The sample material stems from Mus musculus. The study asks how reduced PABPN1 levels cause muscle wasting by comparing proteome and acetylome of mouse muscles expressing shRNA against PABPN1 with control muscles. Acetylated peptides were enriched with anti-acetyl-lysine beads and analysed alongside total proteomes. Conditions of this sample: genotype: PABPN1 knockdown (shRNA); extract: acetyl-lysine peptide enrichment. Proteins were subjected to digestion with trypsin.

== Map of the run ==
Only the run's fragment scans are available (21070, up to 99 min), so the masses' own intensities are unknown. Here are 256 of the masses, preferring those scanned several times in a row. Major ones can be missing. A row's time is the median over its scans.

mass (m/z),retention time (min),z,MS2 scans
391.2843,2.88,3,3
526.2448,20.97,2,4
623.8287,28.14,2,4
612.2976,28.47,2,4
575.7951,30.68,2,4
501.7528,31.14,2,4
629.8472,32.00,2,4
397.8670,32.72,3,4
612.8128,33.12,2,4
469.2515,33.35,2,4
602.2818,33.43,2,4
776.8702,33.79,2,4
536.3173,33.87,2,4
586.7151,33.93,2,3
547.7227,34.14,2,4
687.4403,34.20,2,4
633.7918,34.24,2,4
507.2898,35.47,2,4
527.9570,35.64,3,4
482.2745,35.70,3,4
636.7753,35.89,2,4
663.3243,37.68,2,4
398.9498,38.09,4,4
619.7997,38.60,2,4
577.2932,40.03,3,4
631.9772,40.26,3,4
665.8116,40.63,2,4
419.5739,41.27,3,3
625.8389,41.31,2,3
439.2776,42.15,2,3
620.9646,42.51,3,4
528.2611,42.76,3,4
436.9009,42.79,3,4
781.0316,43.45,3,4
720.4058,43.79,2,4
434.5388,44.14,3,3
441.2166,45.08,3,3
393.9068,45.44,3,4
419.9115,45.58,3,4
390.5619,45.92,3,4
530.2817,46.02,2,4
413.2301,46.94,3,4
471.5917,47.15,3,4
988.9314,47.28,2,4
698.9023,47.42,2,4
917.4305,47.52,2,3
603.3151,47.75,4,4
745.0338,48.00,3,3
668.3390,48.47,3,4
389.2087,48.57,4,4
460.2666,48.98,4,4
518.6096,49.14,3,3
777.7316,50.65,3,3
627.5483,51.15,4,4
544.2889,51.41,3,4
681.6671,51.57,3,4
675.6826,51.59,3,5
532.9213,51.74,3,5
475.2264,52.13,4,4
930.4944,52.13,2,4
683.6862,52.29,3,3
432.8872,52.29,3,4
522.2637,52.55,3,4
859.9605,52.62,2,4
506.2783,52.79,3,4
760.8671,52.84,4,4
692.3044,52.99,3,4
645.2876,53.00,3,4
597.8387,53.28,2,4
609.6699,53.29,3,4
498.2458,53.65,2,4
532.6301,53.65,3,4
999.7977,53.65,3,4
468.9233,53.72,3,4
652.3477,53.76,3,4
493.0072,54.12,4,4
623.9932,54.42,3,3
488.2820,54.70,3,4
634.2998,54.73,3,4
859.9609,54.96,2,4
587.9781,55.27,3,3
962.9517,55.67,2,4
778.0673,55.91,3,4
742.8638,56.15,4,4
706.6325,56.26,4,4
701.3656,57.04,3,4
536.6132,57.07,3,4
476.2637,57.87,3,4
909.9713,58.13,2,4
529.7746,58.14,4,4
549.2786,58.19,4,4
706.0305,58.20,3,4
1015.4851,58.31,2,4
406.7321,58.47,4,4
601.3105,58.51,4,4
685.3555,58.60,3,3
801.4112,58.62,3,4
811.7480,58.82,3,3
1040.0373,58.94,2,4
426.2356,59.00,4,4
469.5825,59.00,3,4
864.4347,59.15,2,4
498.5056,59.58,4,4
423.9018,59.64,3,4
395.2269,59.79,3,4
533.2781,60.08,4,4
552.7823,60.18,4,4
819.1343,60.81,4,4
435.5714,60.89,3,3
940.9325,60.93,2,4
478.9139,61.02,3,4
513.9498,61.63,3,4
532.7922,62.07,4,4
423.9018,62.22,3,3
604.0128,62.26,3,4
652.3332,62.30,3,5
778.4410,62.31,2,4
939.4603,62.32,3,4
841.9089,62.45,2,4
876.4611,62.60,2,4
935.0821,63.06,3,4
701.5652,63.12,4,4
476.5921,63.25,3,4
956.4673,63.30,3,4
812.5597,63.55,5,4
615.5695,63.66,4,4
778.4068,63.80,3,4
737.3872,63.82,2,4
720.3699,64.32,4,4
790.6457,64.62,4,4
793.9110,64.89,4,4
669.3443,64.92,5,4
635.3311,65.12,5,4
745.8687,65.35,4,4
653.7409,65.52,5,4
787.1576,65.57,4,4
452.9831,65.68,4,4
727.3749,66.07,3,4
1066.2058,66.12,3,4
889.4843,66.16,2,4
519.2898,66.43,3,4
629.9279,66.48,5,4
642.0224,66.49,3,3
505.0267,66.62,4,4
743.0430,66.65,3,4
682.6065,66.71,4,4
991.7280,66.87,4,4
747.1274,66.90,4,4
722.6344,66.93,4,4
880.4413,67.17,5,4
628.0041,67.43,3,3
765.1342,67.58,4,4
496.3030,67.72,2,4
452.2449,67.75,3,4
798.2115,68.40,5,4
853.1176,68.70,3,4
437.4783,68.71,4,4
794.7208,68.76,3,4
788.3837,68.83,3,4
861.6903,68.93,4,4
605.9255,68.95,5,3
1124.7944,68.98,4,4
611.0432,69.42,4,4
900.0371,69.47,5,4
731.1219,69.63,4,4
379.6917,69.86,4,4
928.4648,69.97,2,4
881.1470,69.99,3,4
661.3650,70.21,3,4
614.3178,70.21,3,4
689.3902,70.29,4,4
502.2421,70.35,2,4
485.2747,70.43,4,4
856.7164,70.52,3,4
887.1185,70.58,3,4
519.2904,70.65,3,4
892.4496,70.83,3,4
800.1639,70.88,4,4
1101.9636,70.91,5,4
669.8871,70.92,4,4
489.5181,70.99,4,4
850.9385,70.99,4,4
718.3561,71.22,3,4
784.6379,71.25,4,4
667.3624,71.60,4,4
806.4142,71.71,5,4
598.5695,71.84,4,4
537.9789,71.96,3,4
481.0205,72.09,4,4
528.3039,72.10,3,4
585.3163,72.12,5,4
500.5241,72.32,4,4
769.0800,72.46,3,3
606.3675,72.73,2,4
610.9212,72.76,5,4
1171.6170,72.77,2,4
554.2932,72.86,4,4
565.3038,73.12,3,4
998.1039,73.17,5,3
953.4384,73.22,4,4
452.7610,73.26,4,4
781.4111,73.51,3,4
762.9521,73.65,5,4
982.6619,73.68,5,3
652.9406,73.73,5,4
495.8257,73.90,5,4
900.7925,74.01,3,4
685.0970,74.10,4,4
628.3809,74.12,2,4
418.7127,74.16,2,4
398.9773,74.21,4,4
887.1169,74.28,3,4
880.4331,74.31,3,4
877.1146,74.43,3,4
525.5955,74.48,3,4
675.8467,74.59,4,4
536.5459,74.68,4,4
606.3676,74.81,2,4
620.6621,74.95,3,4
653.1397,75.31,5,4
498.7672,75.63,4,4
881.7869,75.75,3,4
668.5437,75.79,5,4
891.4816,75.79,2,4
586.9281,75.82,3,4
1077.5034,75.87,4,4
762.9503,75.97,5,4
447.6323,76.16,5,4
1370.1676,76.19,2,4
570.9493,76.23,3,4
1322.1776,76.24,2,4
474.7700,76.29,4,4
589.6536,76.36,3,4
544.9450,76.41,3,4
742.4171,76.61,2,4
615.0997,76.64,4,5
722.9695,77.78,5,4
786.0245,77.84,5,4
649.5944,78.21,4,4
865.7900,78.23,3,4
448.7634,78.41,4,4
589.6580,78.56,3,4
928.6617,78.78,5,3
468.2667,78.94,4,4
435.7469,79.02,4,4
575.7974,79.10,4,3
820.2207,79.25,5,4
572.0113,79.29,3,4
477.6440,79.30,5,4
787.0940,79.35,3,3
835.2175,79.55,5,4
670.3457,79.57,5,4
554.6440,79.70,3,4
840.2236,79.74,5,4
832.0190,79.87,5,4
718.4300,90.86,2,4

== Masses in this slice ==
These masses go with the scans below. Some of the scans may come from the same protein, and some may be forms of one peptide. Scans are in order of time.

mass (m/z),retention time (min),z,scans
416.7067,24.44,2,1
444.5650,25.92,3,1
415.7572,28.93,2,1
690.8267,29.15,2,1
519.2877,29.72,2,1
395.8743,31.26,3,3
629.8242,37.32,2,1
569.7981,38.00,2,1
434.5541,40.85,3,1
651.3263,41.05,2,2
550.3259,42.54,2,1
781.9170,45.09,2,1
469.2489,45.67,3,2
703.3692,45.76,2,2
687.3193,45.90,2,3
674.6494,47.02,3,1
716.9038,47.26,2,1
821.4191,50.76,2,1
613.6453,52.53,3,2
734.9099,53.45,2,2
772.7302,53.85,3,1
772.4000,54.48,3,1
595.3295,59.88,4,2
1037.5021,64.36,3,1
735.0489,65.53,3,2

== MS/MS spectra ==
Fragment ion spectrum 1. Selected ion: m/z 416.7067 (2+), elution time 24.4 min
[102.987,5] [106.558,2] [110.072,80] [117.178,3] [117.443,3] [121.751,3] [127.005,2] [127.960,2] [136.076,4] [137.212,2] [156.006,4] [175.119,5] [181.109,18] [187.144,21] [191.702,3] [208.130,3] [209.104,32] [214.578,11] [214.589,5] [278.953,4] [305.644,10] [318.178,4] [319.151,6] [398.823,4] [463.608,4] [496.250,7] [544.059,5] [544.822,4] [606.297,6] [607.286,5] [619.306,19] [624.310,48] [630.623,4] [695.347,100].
Candidate: HAQASYR (0.95)
Protein: Titin (Ttn, A2ASS6)
Assignments: [(110.072, "H immonium"), (136.076, "Y immonium"), (175.119, "y1"), (181.109, "a2"), (209.104, "b2"), (319.151, "b3-H2O"), (496.250, "y4"), (606.297, "y5-H2O"), (607.286, "y5-NH3"), (624.310, "y5"), (695.347, "y6")]

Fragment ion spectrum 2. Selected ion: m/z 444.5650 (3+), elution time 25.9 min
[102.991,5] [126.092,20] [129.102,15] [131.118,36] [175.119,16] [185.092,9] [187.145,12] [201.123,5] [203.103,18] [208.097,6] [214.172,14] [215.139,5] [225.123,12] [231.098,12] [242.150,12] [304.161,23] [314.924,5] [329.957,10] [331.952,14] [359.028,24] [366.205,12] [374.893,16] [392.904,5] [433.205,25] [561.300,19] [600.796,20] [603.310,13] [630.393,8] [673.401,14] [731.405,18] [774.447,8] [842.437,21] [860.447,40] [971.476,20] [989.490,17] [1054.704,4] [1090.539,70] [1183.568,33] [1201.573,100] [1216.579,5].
Candidate: LQTEEKK[+42.0106]EER (0.50) / LQTEEK[+42.0106]KEER (0.45)
Protein: Titin (Ttn, A2ASS6)
Assignments (best match): [(126.092, "K(ac)-NH3 immonium"), (175.119, "y1"), (203.103, "internal-TE-CO"), (225.123, "b2-NH3"), (231.098, "internal-TE"), (242.150, "b2"), (304.161, "y2"), (366.205, "y5++"), (433.205, "y3"), (600.796, "y9-H2O++"), (603.310, "y4"), (731.405, "y5"), (842.437, "y6-H2O"), (860.447, "y6"), (971.476, "y7-H2O"), (989.490, "y7"), (1090.539, "y8"), (1201.573, "y9-NH3")]

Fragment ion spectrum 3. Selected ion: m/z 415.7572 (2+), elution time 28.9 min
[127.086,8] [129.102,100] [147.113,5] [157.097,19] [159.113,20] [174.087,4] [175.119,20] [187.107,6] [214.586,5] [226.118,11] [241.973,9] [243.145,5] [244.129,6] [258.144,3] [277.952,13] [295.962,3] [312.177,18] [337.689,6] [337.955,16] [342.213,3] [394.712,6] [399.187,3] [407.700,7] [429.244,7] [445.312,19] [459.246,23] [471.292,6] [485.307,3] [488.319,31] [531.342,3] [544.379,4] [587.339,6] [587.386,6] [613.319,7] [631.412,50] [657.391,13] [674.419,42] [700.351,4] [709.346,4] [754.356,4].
Candidate: GVSVAK[+43.0058]VK (0.85)
Protein: Titin (Ttn, A2ASS6)
Assignments: [(129.102, "a2"), (147.113, "y1"), (157.097, "b2"), (159.113, "internal-VS-CO"), (187.107, "internal-VS"), (226.118, "b3-H2O"), (243.145, "internal-AK[+43.0058]"), (244.129, "b3"), (258.144, "internal-SVA"), (342.213, "internal-VAK[+43.0058]"), (429.244, "internal-SVAK[+43.0058]"), (471.292, "y4-NH3"), (488.319, "y4"), (587.386, "y5"), (657.391, "y6-NH3"), (674.419, "y6")]

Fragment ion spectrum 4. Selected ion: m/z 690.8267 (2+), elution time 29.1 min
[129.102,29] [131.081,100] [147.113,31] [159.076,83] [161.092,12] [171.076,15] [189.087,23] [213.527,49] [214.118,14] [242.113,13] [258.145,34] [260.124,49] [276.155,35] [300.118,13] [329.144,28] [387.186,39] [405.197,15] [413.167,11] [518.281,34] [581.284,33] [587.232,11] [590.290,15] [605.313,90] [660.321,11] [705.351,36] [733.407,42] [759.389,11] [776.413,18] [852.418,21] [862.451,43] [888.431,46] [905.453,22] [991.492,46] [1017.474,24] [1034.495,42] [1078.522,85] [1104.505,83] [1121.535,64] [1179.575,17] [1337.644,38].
Candidate: SATSEEK[+43.0058]SLEEK (0.90)
Protein: Titin (Ttn, A2ASS6)
Assignments: [(129.102, "y1-H2O"), (131.081, "a2"), (147.113, "y1"), (159.076, "b2"), (161.092, "internal-TS-CO"), (171.076, "internal-TS-H2O"), (189.087, "internal-TS"), (242.113, "b3-H2O"), (258.145, "y2-H2O"), (260.124, "b3"), (276.155, "y2"), (329.144, "b4-H2O"), (387.186, "y3-H2O"), (405.197, "y3"), (518.281, "y4"), (587.232, "b6-H2O"), (605.313, "y5"), (759.389, "y6-NH3"), (776.413, "y6"), (888.431, "y7-NH3"), (905.453, "y7"), (1017.474, "y8-NH3"), (1034.495, "y8"), (1104.505, "y9-NH3"), (1121.535, "y9")]

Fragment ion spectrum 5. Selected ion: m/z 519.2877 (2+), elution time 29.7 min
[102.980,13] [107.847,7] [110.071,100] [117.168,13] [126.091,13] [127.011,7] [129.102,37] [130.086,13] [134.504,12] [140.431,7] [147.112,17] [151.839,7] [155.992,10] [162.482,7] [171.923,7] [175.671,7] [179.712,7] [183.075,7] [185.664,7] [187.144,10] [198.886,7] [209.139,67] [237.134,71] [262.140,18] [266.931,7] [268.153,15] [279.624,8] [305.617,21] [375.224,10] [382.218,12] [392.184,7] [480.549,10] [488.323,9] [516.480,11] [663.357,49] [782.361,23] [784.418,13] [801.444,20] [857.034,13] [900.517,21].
Candidate: HVQK[+42.0106]QIDK (0.99)
Protein: Titin (Ttn, A2ASS6)
Assignments: [(110.071, "H immonium"), (126.091, "K(ac)-NH3 immonium"), (129.102, "y1-H2O"), (130.086, "y1-NH3"), (147.112, "y1"), (209.139, "a2"), (237.134, "b2"), (262.140, "y2"), (268.153, "b4++"), (375.224, "y3"), (663.357, "b5"), (784.418, "y6-NH3"), (801.444, "y6"), (900.517, "y7")]

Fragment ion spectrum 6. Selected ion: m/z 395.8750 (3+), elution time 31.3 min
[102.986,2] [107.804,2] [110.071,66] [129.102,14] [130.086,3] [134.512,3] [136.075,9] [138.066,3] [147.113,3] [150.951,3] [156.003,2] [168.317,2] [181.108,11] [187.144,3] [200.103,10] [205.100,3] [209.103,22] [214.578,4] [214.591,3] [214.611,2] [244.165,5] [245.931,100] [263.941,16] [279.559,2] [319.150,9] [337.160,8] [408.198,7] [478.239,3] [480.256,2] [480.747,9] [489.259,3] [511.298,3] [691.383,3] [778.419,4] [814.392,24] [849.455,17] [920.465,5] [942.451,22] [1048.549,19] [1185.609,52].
Compared with scan 1, this peptide measures about 353.20 Da heavier. Recurring here: that scan's b2. Shifted by that mass: scan 1's y4 to 849.455 (y7 here), y6 to 1048.549 (y9 here).
Candidate: HAQASYRQPK (0.99)
Protein: Titin (Ttn, A2ASS6)
Assignments: [(110.071, "H immonium"), (129.102, "y1-H2O"), (130.086, "y1-NH3"), (136.075, "Y immonium"), (147.113, "y1"), (181.108, "a2"), (200.103, "internal-AQ"), (209.103, "b2"), (244.165, "y2"), (319.150, "b3-H2O"), (337.160, "b3"), (408.198, "b4"), (478.239, "internal-ASYR"), (480.256, "y8-H2O++"), (480.747, "y8-NH3++"), (489.259, "y8++"), (511.298, "y4-NH3"), (691.383, "y5"), (778.419, "y6"), (814.392, "b7"), (849.455, "y7"), (942.451, "b8"), (1048.549, "y9"), (1185.609, "parent")]

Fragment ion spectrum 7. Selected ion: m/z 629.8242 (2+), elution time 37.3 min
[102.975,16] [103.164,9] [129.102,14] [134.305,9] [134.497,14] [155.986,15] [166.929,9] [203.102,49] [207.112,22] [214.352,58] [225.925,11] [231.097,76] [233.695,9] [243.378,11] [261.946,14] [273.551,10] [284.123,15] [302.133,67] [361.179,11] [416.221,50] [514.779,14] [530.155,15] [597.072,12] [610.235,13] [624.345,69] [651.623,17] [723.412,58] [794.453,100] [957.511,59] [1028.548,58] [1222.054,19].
Candidate: TEAYAVSSFKR (0.99)
Protein: Titin (Ttn, A2ASS6)
Assignments: [(203.102, "a2"), (231.097, "b2"), (284.123, "b3-H2O"), (302.133, "b3"), (514.779, "y9++"), (624.345, "y5"), (723.412, "y6"), (794.453, "y7"), (957.511, "y8"), (1028.548, "y9")]

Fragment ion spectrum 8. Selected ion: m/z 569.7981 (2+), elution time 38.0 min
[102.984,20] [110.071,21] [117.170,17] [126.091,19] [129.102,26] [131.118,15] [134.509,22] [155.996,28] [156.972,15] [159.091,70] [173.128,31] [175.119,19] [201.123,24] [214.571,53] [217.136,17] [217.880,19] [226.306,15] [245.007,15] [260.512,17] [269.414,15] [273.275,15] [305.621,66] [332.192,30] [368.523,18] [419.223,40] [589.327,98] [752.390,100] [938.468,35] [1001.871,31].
Candidate: VTWYK[+42.0106]SGQK (0.99)
Protein: Titin (Ttn, A2ASS6)
Assignments: [(126.091, "K(ac)-NH3 immonium"), (129.102, "y1-H2O"), (159.091, "W immonium"), (173.128, "a2"), (201.123, "b2"), (332.192, "y3"), (419.223, "y4"), (589.327, "y5"), (752.390, "y6"), (938.468, "y7")]

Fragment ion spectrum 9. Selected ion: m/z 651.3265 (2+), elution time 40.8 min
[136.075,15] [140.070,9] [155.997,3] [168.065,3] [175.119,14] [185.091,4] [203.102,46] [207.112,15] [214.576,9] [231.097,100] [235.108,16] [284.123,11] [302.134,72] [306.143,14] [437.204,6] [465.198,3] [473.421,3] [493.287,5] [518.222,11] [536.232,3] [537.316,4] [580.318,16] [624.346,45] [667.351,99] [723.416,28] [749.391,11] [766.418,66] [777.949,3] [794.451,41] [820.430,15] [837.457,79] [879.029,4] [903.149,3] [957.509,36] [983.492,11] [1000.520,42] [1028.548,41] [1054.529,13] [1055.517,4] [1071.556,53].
Compared with scan 7, this peptide measures about 43.00 Da heavier. Shared peaks include scan 7's b2 and b3. Moved by the same mass: that scan's y5 to 667.351, y6 to 766.418, y7 to 837.457, y8 to 1000.520, y9 to 1071.556.
Candidate: TEAYAVSSFK[+43.0058]R (0.90)
Protein: Titin (Ttn, A2ASS6)
Assignments: [(136.075, "Y immonium"), (175.119, "y1"), (203.102, "a2"), (207.112, "internal-AY-CO"), (231.097, "b2"), (235.108, "internal-AY"), (284.123, "b3-H2O"), (302.134, "b3"), (306.143, "internal-AYA"), (437.204, "a4"), (465.198, "b4"), (493.287, "y3"), (518.222, "b5-H2O"), (536.232, "b5"), (580.318, "y4"), (667.351, "y5"), (749.391, "y6-NH3"), (766.418, "y6"), (820.430, "y7-NH3"), (837.457, "y7"), (983.492, "y8-NH3"), (1000.520, "y8"), (1054.529, "y9-NH3"), (1071.556, "y9")]

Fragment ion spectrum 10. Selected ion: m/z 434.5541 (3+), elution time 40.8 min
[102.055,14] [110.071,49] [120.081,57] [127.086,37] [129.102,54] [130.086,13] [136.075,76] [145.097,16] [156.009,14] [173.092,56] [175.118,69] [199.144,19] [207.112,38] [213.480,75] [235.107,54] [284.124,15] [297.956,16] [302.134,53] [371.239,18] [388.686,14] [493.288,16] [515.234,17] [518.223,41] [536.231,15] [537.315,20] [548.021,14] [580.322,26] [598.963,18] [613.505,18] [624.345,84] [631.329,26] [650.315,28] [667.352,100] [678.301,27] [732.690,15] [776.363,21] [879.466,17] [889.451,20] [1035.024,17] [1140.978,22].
The same neutral mass as scan 9, at another charge and at about the same time. Shared peaks include that scan's b3, b5, y1, y3, y4 and y5.
Candidate: TEAYAVSSFK[+43.0058]R (0.90)
Protein: Titin (Ttn, A2ASS6)
Assignments: [(102.055, "E immonium"), (120.081, "F immonium"), (136.075, "Y immonium"), (175.118, "y1"), (284.124, "b3-H2O"), (302.134, "b3"), (493.288, "y3"), (518.223, "b5-H2O"), (536.231, "b5"), (580.322, "y4"), (667.352, "y5")]

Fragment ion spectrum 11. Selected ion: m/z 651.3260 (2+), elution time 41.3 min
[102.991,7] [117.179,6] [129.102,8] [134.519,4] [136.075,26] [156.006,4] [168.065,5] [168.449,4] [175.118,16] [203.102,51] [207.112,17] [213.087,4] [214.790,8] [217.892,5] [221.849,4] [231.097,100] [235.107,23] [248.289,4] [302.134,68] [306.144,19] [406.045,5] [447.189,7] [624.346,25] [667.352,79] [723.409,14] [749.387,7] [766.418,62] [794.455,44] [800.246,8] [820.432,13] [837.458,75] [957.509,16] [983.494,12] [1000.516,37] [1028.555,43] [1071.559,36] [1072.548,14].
Same precursor as scan 9 and at about the same time. Shared peaks include that scan's b2, b3, y1, y5, y6, y7, y8 and y9.
Candidate: TEAYAVSSFK[+43.0058]R (0.85)
Protein: Titin (Ttn, A2ASS6)
Assignments: [(136.075, "Y immonium"), (175.118, "y1"), (203.102, "a2"), (207.112, "internal-AY-CO"), (213.087, "b2-H2O"), (231.097, "b2"), (235.107, "internal-AY"), (302.134, "b3"), (306.144, "internal-AYA"), (447.189, "b4-H2O"), (667.352, "y5"), (749.387, "y6-NH3"), (766.418, "y6"), (820.432, "y7-NH3"), (837.458, "y7"), (983.494, "y8-NH3"), (1000.516, "y8"), (1071.559, "y9")]

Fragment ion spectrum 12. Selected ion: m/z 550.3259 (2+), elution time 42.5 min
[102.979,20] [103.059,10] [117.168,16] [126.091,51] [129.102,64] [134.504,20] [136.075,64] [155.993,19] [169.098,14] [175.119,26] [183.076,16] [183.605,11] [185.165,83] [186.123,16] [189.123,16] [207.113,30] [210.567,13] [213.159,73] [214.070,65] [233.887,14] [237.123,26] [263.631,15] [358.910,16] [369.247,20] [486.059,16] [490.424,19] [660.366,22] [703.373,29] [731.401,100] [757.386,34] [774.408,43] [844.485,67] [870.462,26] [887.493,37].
Candidate: VLIAEEVK[+43.0058]R (0.85)
Protein: Titin (Ttn, A2ASS6)
Assignments: [(175.119, "y1"), (185.165, "a2"), (213.159, "b2"), (703.373, "y5"), (757.386, "y6-NH3"), (774.408, "y6"), (870.462, "y7-NH3"), (887.493, "y7")]

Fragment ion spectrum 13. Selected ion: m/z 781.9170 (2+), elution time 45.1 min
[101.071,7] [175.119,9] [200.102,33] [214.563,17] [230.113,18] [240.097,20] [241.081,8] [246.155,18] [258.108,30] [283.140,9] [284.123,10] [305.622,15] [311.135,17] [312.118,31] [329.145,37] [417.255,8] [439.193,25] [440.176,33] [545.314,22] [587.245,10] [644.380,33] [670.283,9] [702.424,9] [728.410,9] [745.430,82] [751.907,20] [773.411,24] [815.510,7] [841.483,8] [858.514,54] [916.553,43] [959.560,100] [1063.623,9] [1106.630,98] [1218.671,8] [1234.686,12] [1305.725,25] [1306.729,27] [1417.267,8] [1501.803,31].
Candidate: QEAQFTLTVQK[+43.0058]AR (0.90)
Protein: Titin (Ttn, A2ASS6)
Assignments: [(101.071, "a1"), (175.119, "y1"), (200.102, "internal-AQ"), (230.113, "a2"), (240.097, "b2-H2O"), (241.081, "b2-NH3"), (246.155, "y2"), (258.108, "b2"), (311.135, "b3-H2O"), (312.118, "b3-NH3"), (329.145, "b3"), (417.255, "y3"), (439.193, "b4-H2O"), (440.176, "b4-NH3"), (545.314, "y4"), (587.245, "b5-NH3"), (644.380, "y5"), (728.410, "y6-NH3"), (745.430, "y6"), (773.411, "parent-NH3++"), (841.483, "y7-NH3"), (858.514, "y7"), (959.560, "y8"), (1106.630, "y9"), (1234.686, "y10"), (1305.725, "y11"), (1306.729, "y11 isotope")]

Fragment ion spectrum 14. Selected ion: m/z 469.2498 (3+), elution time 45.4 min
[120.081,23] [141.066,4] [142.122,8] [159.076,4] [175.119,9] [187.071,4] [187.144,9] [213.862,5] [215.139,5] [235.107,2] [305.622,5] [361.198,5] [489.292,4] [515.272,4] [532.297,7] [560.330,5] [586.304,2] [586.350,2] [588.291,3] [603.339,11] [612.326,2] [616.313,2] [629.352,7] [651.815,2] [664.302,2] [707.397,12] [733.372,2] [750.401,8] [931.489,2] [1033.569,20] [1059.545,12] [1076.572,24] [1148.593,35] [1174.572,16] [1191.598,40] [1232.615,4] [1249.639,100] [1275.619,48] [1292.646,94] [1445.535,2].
Candidate: ITDQYRPK[+43.0058]WR (0.85)
Protein: Titin (Ttn, A2ASS6)
Assignments: [(175.119, "y1"), (187.144, "a2"), (215.139, "b2"), (361.198, "y2"), (515.272, "y3-NH3"), (532.297, "y3"), (612.326, "y4-NH3"), (616.313, "b9++"), (629.352, "y4"), (931.489, "y6-NH3"), (1059.545, "y7-NH3"), (1076.572, "y7"), (1174.572, "y8-NH3"), (1191.598, "y8"), (1275.619, "y9-NH3"), (1292.646, "y9")]

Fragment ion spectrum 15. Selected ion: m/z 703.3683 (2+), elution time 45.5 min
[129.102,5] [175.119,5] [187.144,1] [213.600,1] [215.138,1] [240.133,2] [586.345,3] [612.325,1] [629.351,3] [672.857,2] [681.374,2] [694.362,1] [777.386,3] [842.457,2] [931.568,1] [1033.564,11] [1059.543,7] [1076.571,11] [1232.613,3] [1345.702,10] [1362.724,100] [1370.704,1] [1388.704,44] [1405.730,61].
Candidate: ITDQYRPK[+43.0058]WR (0.30)
Protein: Titin (Ttn, A2ASS6), if the peptide is right
Assignments: [(175.119, "y1"), (187.144, "a2"), (215.138, "b2"), (612.325, "y4-NH3"), (629.351, "y4"), (694.362, "parent-H2O++"), (777.386, "b6"), (1059.543, "y7-NH3"), (1076.571, "y7"), (1405.730, "parent")]

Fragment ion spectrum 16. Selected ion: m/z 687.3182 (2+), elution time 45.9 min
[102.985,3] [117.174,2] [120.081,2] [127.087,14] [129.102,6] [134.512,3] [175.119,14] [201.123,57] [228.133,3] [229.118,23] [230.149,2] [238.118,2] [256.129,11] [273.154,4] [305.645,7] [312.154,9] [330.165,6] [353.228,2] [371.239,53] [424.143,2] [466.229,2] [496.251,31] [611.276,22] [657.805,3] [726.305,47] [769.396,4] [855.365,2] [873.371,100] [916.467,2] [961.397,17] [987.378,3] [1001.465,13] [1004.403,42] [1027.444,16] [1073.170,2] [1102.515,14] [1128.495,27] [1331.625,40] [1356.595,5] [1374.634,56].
Candidate: DITK[+42.0106]FDDGTYR isolated at M+1 (0.99)
Protein: Titin (Ttn, A2ASS6)
Assignments: [(120.081, "F immonium"), (175.119, "y1"), (201.123, "a2"), (229.118, "b2"), (312.154, "b3-H2O"), (330.165, "b3"), (496.251, "y4"), (611.276, "y5"), (726.305, "y6"), (855.365, "y7-H2O"), (873.371, "y7")]

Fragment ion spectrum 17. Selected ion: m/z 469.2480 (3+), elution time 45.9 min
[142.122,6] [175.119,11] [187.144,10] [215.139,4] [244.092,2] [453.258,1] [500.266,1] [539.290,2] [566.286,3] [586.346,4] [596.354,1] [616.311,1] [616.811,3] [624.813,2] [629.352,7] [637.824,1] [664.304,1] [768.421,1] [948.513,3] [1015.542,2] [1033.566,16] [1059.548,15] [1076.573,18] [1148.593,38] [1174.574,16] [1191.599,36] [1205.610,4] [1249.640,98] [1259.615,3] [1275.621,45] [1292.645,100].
Same precursor as scan 14 and at about the same time. The peaks in common include that scan's b2, b9++, y1, y4, y7, y8 and y9.
Candidate: ITDQYRPK[+43.0058]WR (0.65)
Protein: Titin (Ttn, A2ASS6), if the peptide is right
Assignments: [(175.119, "y1"), (187.144, "a2"), (215.139, "b2"), (244.092, "internal-DQ"), (616.311, "b9++"), (629.352, "y4"), (637.824, "y9-H2O++"), (768.421, "y5-NH3"), (948.513, "y6"), (1059.548, "y7-NH3"), (1076.573, "y7"), (1174.574, "y8-NH3"), (1191.599, "y8"), (1275.621, "y9-NH3"), (1292.645, "y9")]

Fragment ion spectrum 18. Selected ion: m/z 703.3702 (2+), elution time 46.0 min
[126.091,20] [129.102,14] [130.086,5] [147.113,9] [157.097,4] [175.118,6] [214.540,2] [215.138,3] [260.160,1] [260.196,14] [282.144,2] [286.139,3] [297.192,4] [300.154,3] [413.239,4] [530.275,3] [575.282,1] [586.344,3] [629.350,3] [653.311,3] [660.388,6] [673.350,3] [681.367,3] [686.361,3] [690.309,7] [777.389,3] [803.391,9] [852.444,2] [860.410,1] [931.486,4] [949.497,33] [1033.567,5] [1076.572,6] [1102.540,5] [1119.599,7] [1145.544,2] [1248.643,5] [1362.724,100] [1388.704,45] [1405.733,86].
Candidate: ITDQYRPK[+43.0058]WR (0.25)
Protein: Titin (Ttn, A2ASS6), if the peptide is right
Assignments: [(175.118, "y1"), (215.138, "b2"), (530.275, "y7-NH3++"), (629.350, "y4"), (777.389, "b6"), (931.486, "y6-NH3"), (1076.572, "y7"), (1405.733, "parent")]

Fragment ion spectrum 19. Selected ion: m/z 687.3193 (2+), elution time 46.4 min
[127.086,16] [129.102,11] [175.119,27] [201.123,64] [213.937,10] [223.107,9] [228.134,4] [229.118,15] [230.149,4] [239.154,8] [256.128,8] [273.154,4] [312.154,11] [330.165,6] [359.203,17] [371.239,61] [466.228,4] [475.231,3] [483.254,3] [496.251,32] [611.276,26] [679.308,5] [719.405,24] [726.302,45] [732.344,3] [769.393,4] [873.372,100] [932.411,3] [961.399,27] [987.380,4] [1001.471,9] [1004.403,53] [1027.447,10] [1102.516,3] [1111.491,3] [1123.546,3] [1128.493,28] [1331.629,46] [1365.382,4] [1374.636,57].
Candidate: DITK[+42.0106]FDDGTYR isolated at M+1 (0.99)
Protein: Titin (Ttn, A2ASS6)
Assignments: [(175.119, "y1"), (201.123, "a2"), (229.118, "b2"), (312.154, "b3-H2O"), (330.165, "b3"), (496.251, "y4"), (611.276, "y5"), (726.302, "y6"), (873.372, "y7")]

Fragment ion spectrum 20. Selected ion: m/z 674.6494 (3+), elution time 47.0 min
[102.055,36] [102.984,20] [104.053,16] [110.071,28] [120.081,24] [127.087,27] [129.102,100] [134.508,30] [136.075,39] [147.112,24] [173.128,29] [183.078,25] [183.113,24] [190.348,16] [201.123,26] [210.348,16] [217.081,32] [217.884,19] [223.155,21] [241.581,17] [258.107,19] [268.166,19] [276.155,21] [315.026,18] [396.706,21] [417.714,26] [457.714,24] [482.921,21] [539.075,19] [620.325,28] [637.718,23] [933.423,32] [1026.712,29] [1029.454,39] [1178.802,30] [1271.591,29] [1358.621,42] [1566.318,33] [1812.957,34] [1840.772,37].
Candidate: LSEYK[+42.0106]SELDYMSKEEK isolated at M+1 (0.99)
Protein: Titin (Ttn, A2ASS6)
Assignments: [(102.055, "E immonium"), (104.053, "M immonium"), (129.102, "y1-H2O"), (136.075, "Y immonium"), (147.112, "y1"), (173.128, "a2"), (183.113, "b2-H2O"), (201.123, "b2"), (276.155, "y2"), (457.714, "y7++"), (620.325, "y5"), (1029.454, "y8"), (1271.591, "y10"), (1358.621, "y11")]

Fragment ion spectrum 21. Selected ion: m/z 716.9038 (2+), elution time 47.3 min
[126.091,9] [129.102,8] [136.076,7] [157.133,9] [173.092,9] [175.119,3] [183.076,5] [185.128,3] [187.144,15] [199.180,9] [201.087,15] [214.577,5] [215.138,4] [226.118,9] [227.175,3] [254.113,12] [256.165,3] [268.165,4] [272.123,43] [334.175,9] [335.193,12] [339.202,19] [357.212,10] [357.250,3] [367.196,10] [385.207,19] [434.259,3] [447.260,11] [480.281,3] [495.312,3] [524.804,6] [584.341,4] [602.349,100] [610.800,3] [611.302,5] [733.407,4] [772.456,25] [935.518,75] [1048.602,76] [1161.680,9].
Candidate: EAAILYK[+42.0106]PAVSTK (0.99)
Protein: Titin (Ttn, A2ASS6)
Assignments: [(126.091, "K(ac)-NH3 immonium"), (129.102, "y1-H2O"), (136.076, "Y immonium"), (157.133, "internal-AI-CO"), (173.092, "a2"), (183.076, "b2-H2O"), (185.128, "internal-AI"), (199.180, "internal-IL-CO"), (201.087, "b2"), (227.175, "internal-IL"), (254.113, "b3-H2O"), (256.165, "internal-AAI"), (268.165, "internal-K[+42.0106]P"), (272.123, "b3"), (334.175, "internal-YK[+42.0106]"), (335.193, "y3"), (339.202, "internal-K[+42.0106]PA"), (357.212, "a4"), (367.196, "b4-H2O"), (385.207, "b4"), (434.259, "y4"), (447.260, "internal-LYK[+42.0106]"), (480.281, "b5-H2O"), (524.804, "y9++"), (584.341, "y6-H2O"), (602.349, "y6"), (772.456, "y7"), (935.518, "y8"), (1048.602, "y9"), (1161.680, "y10")]

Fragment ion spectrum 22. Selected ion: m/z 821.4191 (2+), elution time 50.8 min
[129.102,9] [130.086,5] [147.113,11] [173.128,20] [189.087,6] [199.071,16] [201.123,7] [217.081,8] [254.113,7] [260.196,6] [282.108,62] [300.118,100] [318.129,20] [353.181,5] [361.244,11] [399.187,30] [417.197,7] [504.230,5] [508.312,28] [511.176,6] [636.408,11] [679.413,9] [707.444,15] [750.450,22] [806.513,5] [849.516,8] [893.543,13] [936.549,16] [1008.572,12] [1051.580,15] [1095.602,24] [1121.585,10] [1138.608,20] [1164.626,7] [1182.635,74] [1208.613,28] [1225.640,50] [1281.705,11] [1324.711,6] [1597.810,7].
Candidate: DTTVSSDSVAK[+43.0058]FTIK (0.90)
Protein: Titin (Ttn, A2ASS6)
Assignments: [(129.102, "y1-H2O"), (130.086, "y1-NH3"), (147.113, "y1"), (173.128, "internal-TV-CO"), (189.087, "a2"), (199.071, "b2-H2O"), (201.123, "internal-TV"), (217.081, "b2"), (260.196, "y2"), (300.118, "b3-H2O"), (318.129, "b3"), (361.244, "y3"), (399.187, "b4-H2O"), (417.197, "b4"), (504.230, "b5"), (508.312, "y4"), (679.413, "y5"), (750.450, "y6"), (849.516, "y7"), (936.549, "y8"), (1051.580, "y9"), (1121.585, "y10-NH3"), (1138.608, "y10"), (1208.613, "y11-NH3"), (1225.640, "y11"), (1324.711, "y12")]

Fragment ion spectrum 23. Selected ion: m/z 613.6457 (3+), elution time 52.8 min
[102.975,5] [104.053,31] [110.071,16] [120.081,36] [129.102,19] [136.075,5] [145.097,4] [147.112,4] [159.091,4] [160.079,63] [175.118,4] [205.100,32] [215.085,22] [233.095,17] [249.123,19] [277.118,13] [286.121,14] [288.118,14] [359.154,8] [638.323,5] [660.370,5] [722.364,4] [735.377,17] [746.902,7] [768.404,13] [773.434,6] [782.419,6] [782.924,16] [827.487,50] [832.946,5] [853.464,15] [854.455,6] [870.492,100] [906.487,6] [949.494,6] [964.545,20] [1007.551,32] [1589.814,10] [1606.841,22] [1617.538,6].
Candidate: MTASEALQHPWLK[+43.0058]QR (0.85)
Protein: Titin (Ttn, A2ASS6)
Assignments: [(104.053, "M immonium"), (110.071, "H immonium"), (159.091, "W immonium"), (175.118, "y1"), (205.100, "a2"), (215.085, "b2-H2O"), (233.095, "b2"), (286.121, "b3-H2O"), (288.118, "internal-ASE"), (359.154, "internal-ASEA"), (660.370, "y10++"), (768.404, "y12++"), (773.434, "y5"), (853.464, "y6-NH3"), (854.455, "y14++"), (870.492, "y6"), (1007.551, "y7"), (1589.814, "y13-NH3"), (1606.841, "y13")]

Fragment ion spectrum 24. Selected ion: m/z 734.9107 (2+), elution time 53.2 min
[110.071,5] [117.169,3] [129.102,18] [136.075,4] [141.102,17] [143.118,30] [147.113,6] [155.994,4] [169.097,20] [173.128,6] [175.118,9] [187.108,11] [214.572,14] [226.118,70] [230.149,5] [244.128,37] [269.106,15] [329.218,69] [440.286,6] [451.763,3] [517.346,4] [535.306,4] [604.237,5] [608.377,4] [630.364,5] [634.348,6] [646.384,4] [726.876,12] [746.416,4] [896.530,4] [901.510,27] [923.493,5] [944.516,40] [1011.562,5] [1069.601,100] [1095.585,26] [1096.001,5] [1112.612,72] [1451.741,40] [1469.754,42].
Candidate: VSGIPAPTLK[+43.0058]WEK (0.90)
Protein: Titin (Ttn, A2ASS6)
Assignments: [(129.102, "y1-H2O"), (147.113, "y1"), (169.097, "b2-H2O"), (187.108, "b2"), (226.118, "b3-H2O"), (244.128, "b3"), (746.416, "y5"), (944.516, "y7"), (1095.585, "y9-NH3"), (1112.612, "y9")]

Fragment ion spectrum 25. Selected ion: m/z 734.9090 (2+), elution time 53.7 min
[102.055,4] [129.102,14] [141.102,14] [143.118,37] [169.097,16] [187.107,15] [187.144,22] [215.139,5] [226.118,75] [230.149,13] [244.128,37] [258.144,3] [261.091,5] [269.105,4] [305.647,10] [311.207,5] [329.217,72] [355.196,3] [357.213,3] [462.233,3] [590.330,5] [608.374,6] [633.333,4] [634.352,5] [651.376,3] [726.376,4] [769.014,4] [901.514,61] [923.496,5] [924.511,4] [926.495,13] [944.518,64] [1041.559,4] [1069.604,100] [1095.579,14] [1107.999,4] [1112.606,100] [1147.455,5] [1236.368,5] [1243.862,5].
Same precursor as scan 24 and at about the same time. Shared peaks include that scan's b2, b3, y7 and y9.
Candidate: VSGIPAPTLK[+43.0058]WEK (0.90)
Protein: Titin (Ttn, A2ASS6)
Assignments: [(102.055, "E immonium"), (129.102, "y1-H2O"), (169.097, "b2-H2O"), (187.107, "b2"), (187.144, "internal-TL-CO"), (215.139, "internal-TL"), (226.118, "b3-H2O"), (244.128, "b3"), (258.144, "y2-H2O"), (329.217, "a4"), (355.196, "internal-SGIP"), (357.213, "b4"), (462.233, "y3"), (633.333, "y4"), (651.376, "internal-PAPTLK[+43.0058]"), (944.518, "y7"), (1095.579, "y9-NH3"), (1112.606, "y9")]

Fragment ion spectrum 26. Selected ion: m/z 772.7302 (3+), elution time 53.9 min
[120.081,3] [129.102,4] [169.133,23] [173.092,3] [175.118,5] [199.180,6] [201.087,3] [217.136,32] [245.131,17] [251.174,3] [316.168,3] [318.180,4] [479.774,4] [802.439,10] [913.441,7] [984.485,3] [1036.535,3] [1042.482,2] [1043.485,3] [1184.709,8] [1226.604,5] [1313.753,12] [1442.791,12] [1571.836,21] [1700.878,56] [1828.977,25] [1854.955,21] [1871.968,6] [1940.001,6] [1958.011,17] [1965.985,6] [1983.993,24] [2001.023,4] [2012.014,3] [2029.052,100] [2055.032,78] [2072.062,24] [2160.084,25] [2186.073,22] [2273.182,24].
Candidate: IMAEK[+43.0058]EEEELLRPVTTTQR (0.85)
Protein: Titin (Ttn, A2ASS6)
Assignments: [(173.092, "internal-AE-CO"), (175.118, "y1"), (201.087, "internal-AE"), (217.136, "a2"), (245.131, "b2"), (316.168, "b3"), (479.774, "y8++"), (802.439, "y7"), (1036.535, "y17++"), (1184.709, "y10"), (1313.753, "y11"), (1442.791, "y12"), (1571.836, "y13"), (1700.878, "y14"), (1854.955, "y15-NH3"), (1871.968, "y15"), (1983.993, "y16-NH3"), (2001.023, "y16"), (2055.032, "y17-NH3"), (2072.062, "y17"), (2186.073, "y18-NH3")]

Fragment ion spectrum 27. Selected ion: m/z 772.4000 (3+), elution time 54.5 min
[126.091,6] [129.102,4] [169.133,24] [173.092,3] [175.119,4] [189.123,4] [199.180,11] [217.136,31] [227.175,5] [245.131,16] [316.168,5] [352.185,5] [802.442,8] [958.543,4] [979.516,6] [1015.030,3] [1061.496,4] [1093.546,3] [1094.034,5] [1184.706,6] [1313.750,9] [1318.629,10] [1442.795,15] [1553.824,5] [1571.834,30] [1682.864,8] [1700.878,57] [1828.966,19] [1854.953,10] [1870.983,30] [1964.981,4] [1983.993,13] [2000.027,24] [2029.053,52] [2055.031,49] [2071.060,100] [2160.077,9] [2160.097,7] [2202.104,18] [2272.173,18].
Relative to scan 26, the neutral mass is about 0.99 Da lighter. Shared peaks include scan 26's b3, y1, y7, y10, y11, y12, y13 and y14. Moved by the same mass: that scan's y15 to 1870.983, y16 to 2000.027, y17 to 2071.060.
Candidate: IMAEK[+42.0106]EEEELLRPVTTTQR (0.98)
Protein: Titin (Ttn, A2ASS6)
Assignments: [(126.091, "K(ac)-NH3 immonium"), (175.119, "y1"), (199.180, "internal-LL-CO"), (217.136, "a2"), (227.175, "internal-LL"), (245.131, "b2"), (316.168, "b3"), (802.442, "y7"), (958.543, "y8"), (1184.706, "y10"), (1313.750, "y11"), (1442.795, "y12"), (1553.824, "y13-H2O"), (1571.834, "y13"), (1682.864, "y14-H2O"), (1700.878, "y14"), (1870.983, "y15"), (2000.027, "y16"), (2071.060, "y17"), (2202.104, "y18")]

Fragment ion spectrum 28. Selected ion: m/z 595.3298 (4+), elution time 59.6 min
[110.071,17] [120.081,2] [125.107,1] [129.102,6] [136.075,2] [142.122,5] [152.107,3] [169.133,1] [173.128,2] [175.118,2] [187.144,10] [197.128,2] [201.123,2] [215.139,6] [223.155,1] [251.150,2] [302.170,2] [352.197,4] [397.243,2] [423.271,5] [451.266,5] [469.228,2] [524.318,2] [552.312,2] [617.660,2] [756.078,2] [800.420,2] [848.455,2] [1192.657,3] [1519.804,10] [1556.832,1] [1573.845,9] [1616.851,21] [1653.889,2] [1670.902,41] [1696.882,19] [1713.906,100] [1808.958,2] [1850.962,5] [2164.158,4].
Candidate: no confident match

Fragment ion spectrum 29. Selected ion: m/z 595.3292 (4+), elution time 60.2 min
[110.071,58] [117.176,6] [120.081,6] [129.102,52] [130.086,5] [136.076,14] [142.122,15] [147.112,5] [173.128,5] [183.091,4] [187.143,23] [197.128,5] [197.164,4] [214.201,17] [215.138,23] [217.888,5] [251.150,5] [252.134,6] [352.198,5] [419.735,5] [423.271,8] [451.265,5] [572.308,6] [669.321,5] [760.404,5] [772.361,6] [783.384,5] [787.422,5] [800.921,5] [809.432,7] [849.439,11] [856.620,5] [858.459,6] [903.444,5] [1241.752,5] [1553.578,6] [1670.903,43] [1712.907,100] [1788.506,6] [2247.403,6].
Candidate: unidentified

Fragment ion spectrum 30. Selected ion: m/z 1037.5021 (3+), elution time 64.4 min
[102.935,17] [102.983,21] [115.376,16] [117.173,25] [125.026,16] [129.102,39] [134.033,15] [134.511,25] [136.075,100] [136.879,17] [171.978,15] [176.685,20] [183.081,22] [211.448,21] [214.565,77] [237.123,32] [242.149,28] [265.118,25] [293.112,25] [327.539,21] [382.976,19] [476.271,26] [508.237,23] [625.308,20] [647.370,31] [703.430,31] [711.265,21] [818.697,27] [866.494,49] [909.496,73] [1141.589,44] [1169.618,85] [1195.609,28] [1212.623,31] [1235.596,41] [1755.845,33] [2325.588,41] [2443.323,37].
Candidate: QLENSEK[+42.0106]YEITYEDGVATMYVKDITK isolated at M+1 (0.60)
Protein: Titin (Ttn, A2ASS6), if the peptide is right
Assignments: [(129.102, "y1-H2O"), (136.075, "Y immonium"), (242.149, "b2"), (476.271, "y4"), (703.430, "y6"), (866.494, "y7"), (1169.618, "y10")]

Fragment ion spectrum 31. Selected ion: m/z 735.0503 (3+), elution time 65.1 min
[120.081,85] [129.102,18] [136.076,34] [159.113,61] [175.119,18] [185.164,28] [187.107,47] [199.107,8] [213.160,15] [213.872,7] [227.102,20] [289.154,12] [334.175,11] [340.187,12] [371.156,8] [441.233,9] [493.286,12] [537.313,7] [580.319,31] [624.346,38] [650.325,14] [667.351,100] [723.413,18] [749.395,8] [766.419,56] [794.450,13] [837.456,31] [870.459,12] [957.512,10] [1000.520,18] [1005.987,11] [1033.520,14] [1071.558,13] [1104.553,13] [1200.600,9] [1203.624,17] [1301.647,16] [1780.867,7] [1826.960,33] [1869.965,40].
Relative to scan 10, this peptide measures about 901.49 Da heavier. The peaks in common include scan 10's y1, y3, y4 and y5. Shifted by that mass: that scan's b3 to 1203.624 (b11 here).
Candidate: SVFPELTKTEAYAVSSFK[+43.0058]R (0.90)
Protein: Titin (Ttn, A2ASS6)
Assignments: [(120.081, "F immonium"), (136.076, "Y immonium"), (159.113, "a2"), (175.119, "y1"), (187.107, "b2"), (199.107, "internal-PE-CO"), (227.102, "internal-PE"), (334.175, "b3"), (340.187, "internal-PEL"), (441.233, "internal-PELT"), (493.286, "y3"), (580.319, "y4"), (650.325, "y5-NH3"), (667.351, "y5"), (749.395, "y6-NH3"), (766.419, "y6"), (837.456, "y7"), (1000.520, "y8"), (1071.558, "y9"), (1200.600, "y10"), (1203.624, "b11"), (1301.647, "y11"), (1869.965, "y16")]

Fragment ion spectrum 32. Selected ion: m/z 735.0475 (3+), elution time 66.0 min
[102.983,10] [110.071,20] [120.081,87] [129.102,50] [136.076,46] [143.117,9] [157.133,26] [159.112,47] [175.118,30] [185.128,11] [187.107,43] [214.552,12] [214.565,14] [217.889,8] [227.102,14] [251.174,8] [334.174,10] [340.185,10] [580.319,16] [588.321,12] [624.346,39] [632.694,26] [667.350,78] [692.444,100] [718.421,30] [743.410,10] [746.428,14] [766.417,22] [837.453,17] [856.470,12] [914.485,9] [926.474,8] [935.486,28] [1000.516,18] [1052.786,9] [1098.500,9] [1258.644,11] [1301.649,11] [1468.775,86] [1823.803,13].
Same precursor as scan 31. Recurring here: that scan's b3, y1, y4, y5, y6, y7, y8 and y11.
Candidate: SVFPELTKTEAYAVSSFK[+43.0058]R (0.90)
Protein: Titin (Ttn, A2ASS6)
Assignments: [(120.081, "F immonium"), (136.076, "Y immonium"), (159.112, "a2"), (175.118, "y1"), (187.107, "b2"), (227.102, "internal-PE"), (334.174, "b3"), (340.185, "internal-PEL"), (580.319, "y4"), (667.350, "y5"), (766.417, "y6"), (837.453, "y7"), (926.474, "y16-H2O++"), (935.486, "y16++"), (1000.516, "y8"), (1301.649, "y11")]

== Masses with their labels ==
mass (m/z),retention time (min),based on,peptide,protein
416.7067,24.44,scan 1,HAQASYR,Ttn
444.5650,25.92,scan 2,LQTEEKK[+42.0106]EER (site uncertain),Ttn
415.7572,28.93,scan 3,GVSVAK[+43.0058]VK,Ttn
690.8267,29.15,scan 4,SATSEEK[+43.0058]SLEEK,Ttn
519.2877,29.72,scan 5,HVQK[+42.0106]QIDK,Ttn
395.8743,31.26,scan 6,HAQASYRQPK,Ttn
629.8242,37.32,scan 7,TEAYAVSSFKR,Ttn
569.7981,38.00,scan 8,VTWYK[+42.0106]SGQK,Ttn
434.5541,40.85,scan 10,TEAYAVSSFK[+43.0058]R,Ttn
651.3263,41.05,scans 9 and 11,TEAYAVSSFK[+43.0058]R,Ttn
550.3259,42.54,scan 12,VLIAEEVK[+43.0058]R,Ttn
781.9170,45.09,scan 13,QEAQFTLTVQK[+43.0058]AR,Ttn
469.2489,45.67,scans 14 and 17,ITDQYRPK[+43.0058]WR,Ttn
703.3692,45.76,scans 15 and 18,ITDQYRPK[+43.0058]WR (only a guess),"Ttn, if the peptide is right"
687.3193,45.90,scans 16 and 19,DITK[+42.0106]FDDGTYR isolated at M+1,Ttn
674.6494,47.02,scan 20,LSEYK[+42.0106]SELDYMSKEEK isolated at M+1,Ttn
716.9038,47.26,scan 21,EAAILYK[+42.0106]PAVSTK,Ttn
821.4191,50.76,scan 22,DTTVSSDSVAK[+43.0058]FTIK,Ttn
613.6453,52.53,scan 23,MTASEALQHPWLK[+43.0058]QR,Ttn
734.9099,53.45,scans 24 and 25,VSGIPAPTLK[+43.0058]WEK,Ttn
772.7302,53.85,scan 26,IMAEK[+43.0058]EEEELLRPVTTTQR,Ttn
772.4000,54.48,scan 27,IMAEK[+42.0106]EEEELLRPVTTTQR,Ttn
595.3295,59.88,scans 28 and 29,not assigned,-
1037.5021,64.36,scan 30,QLENSEK[+42.0106]YEITYEDGVATMYVKDITK isolated at M+1 (uncertain),"Ttn, if the peptide is right"
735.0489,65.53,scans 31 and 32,SVFPELTKTEAYAVSSFK[+43.0058]R,Ttn

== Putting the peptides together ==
- Scans 1, 2, 3, 4, 5, 6, 7, 8, 9, 10, 11, 12, 13, 14, 16, 19, 20, 21, 22, 23, 24, 25, 26, 27, 31 and 32: 19 peptides of Titin (Ttn, A2ASS6). These scans cover residues 33283-33297, 33343-33350, 33419-33429, 33509-33517, 33606-33618, 33692-33699, 33725-33737, 33745-33754, 33831-33840, 33971-33980, 33985-34019, 34272-34290, 34327-34338, 34431-34443, 34649-34663 and 34791-34799 of its 35213 residues. Scans 15, 17, 18 and 30 may belong here too.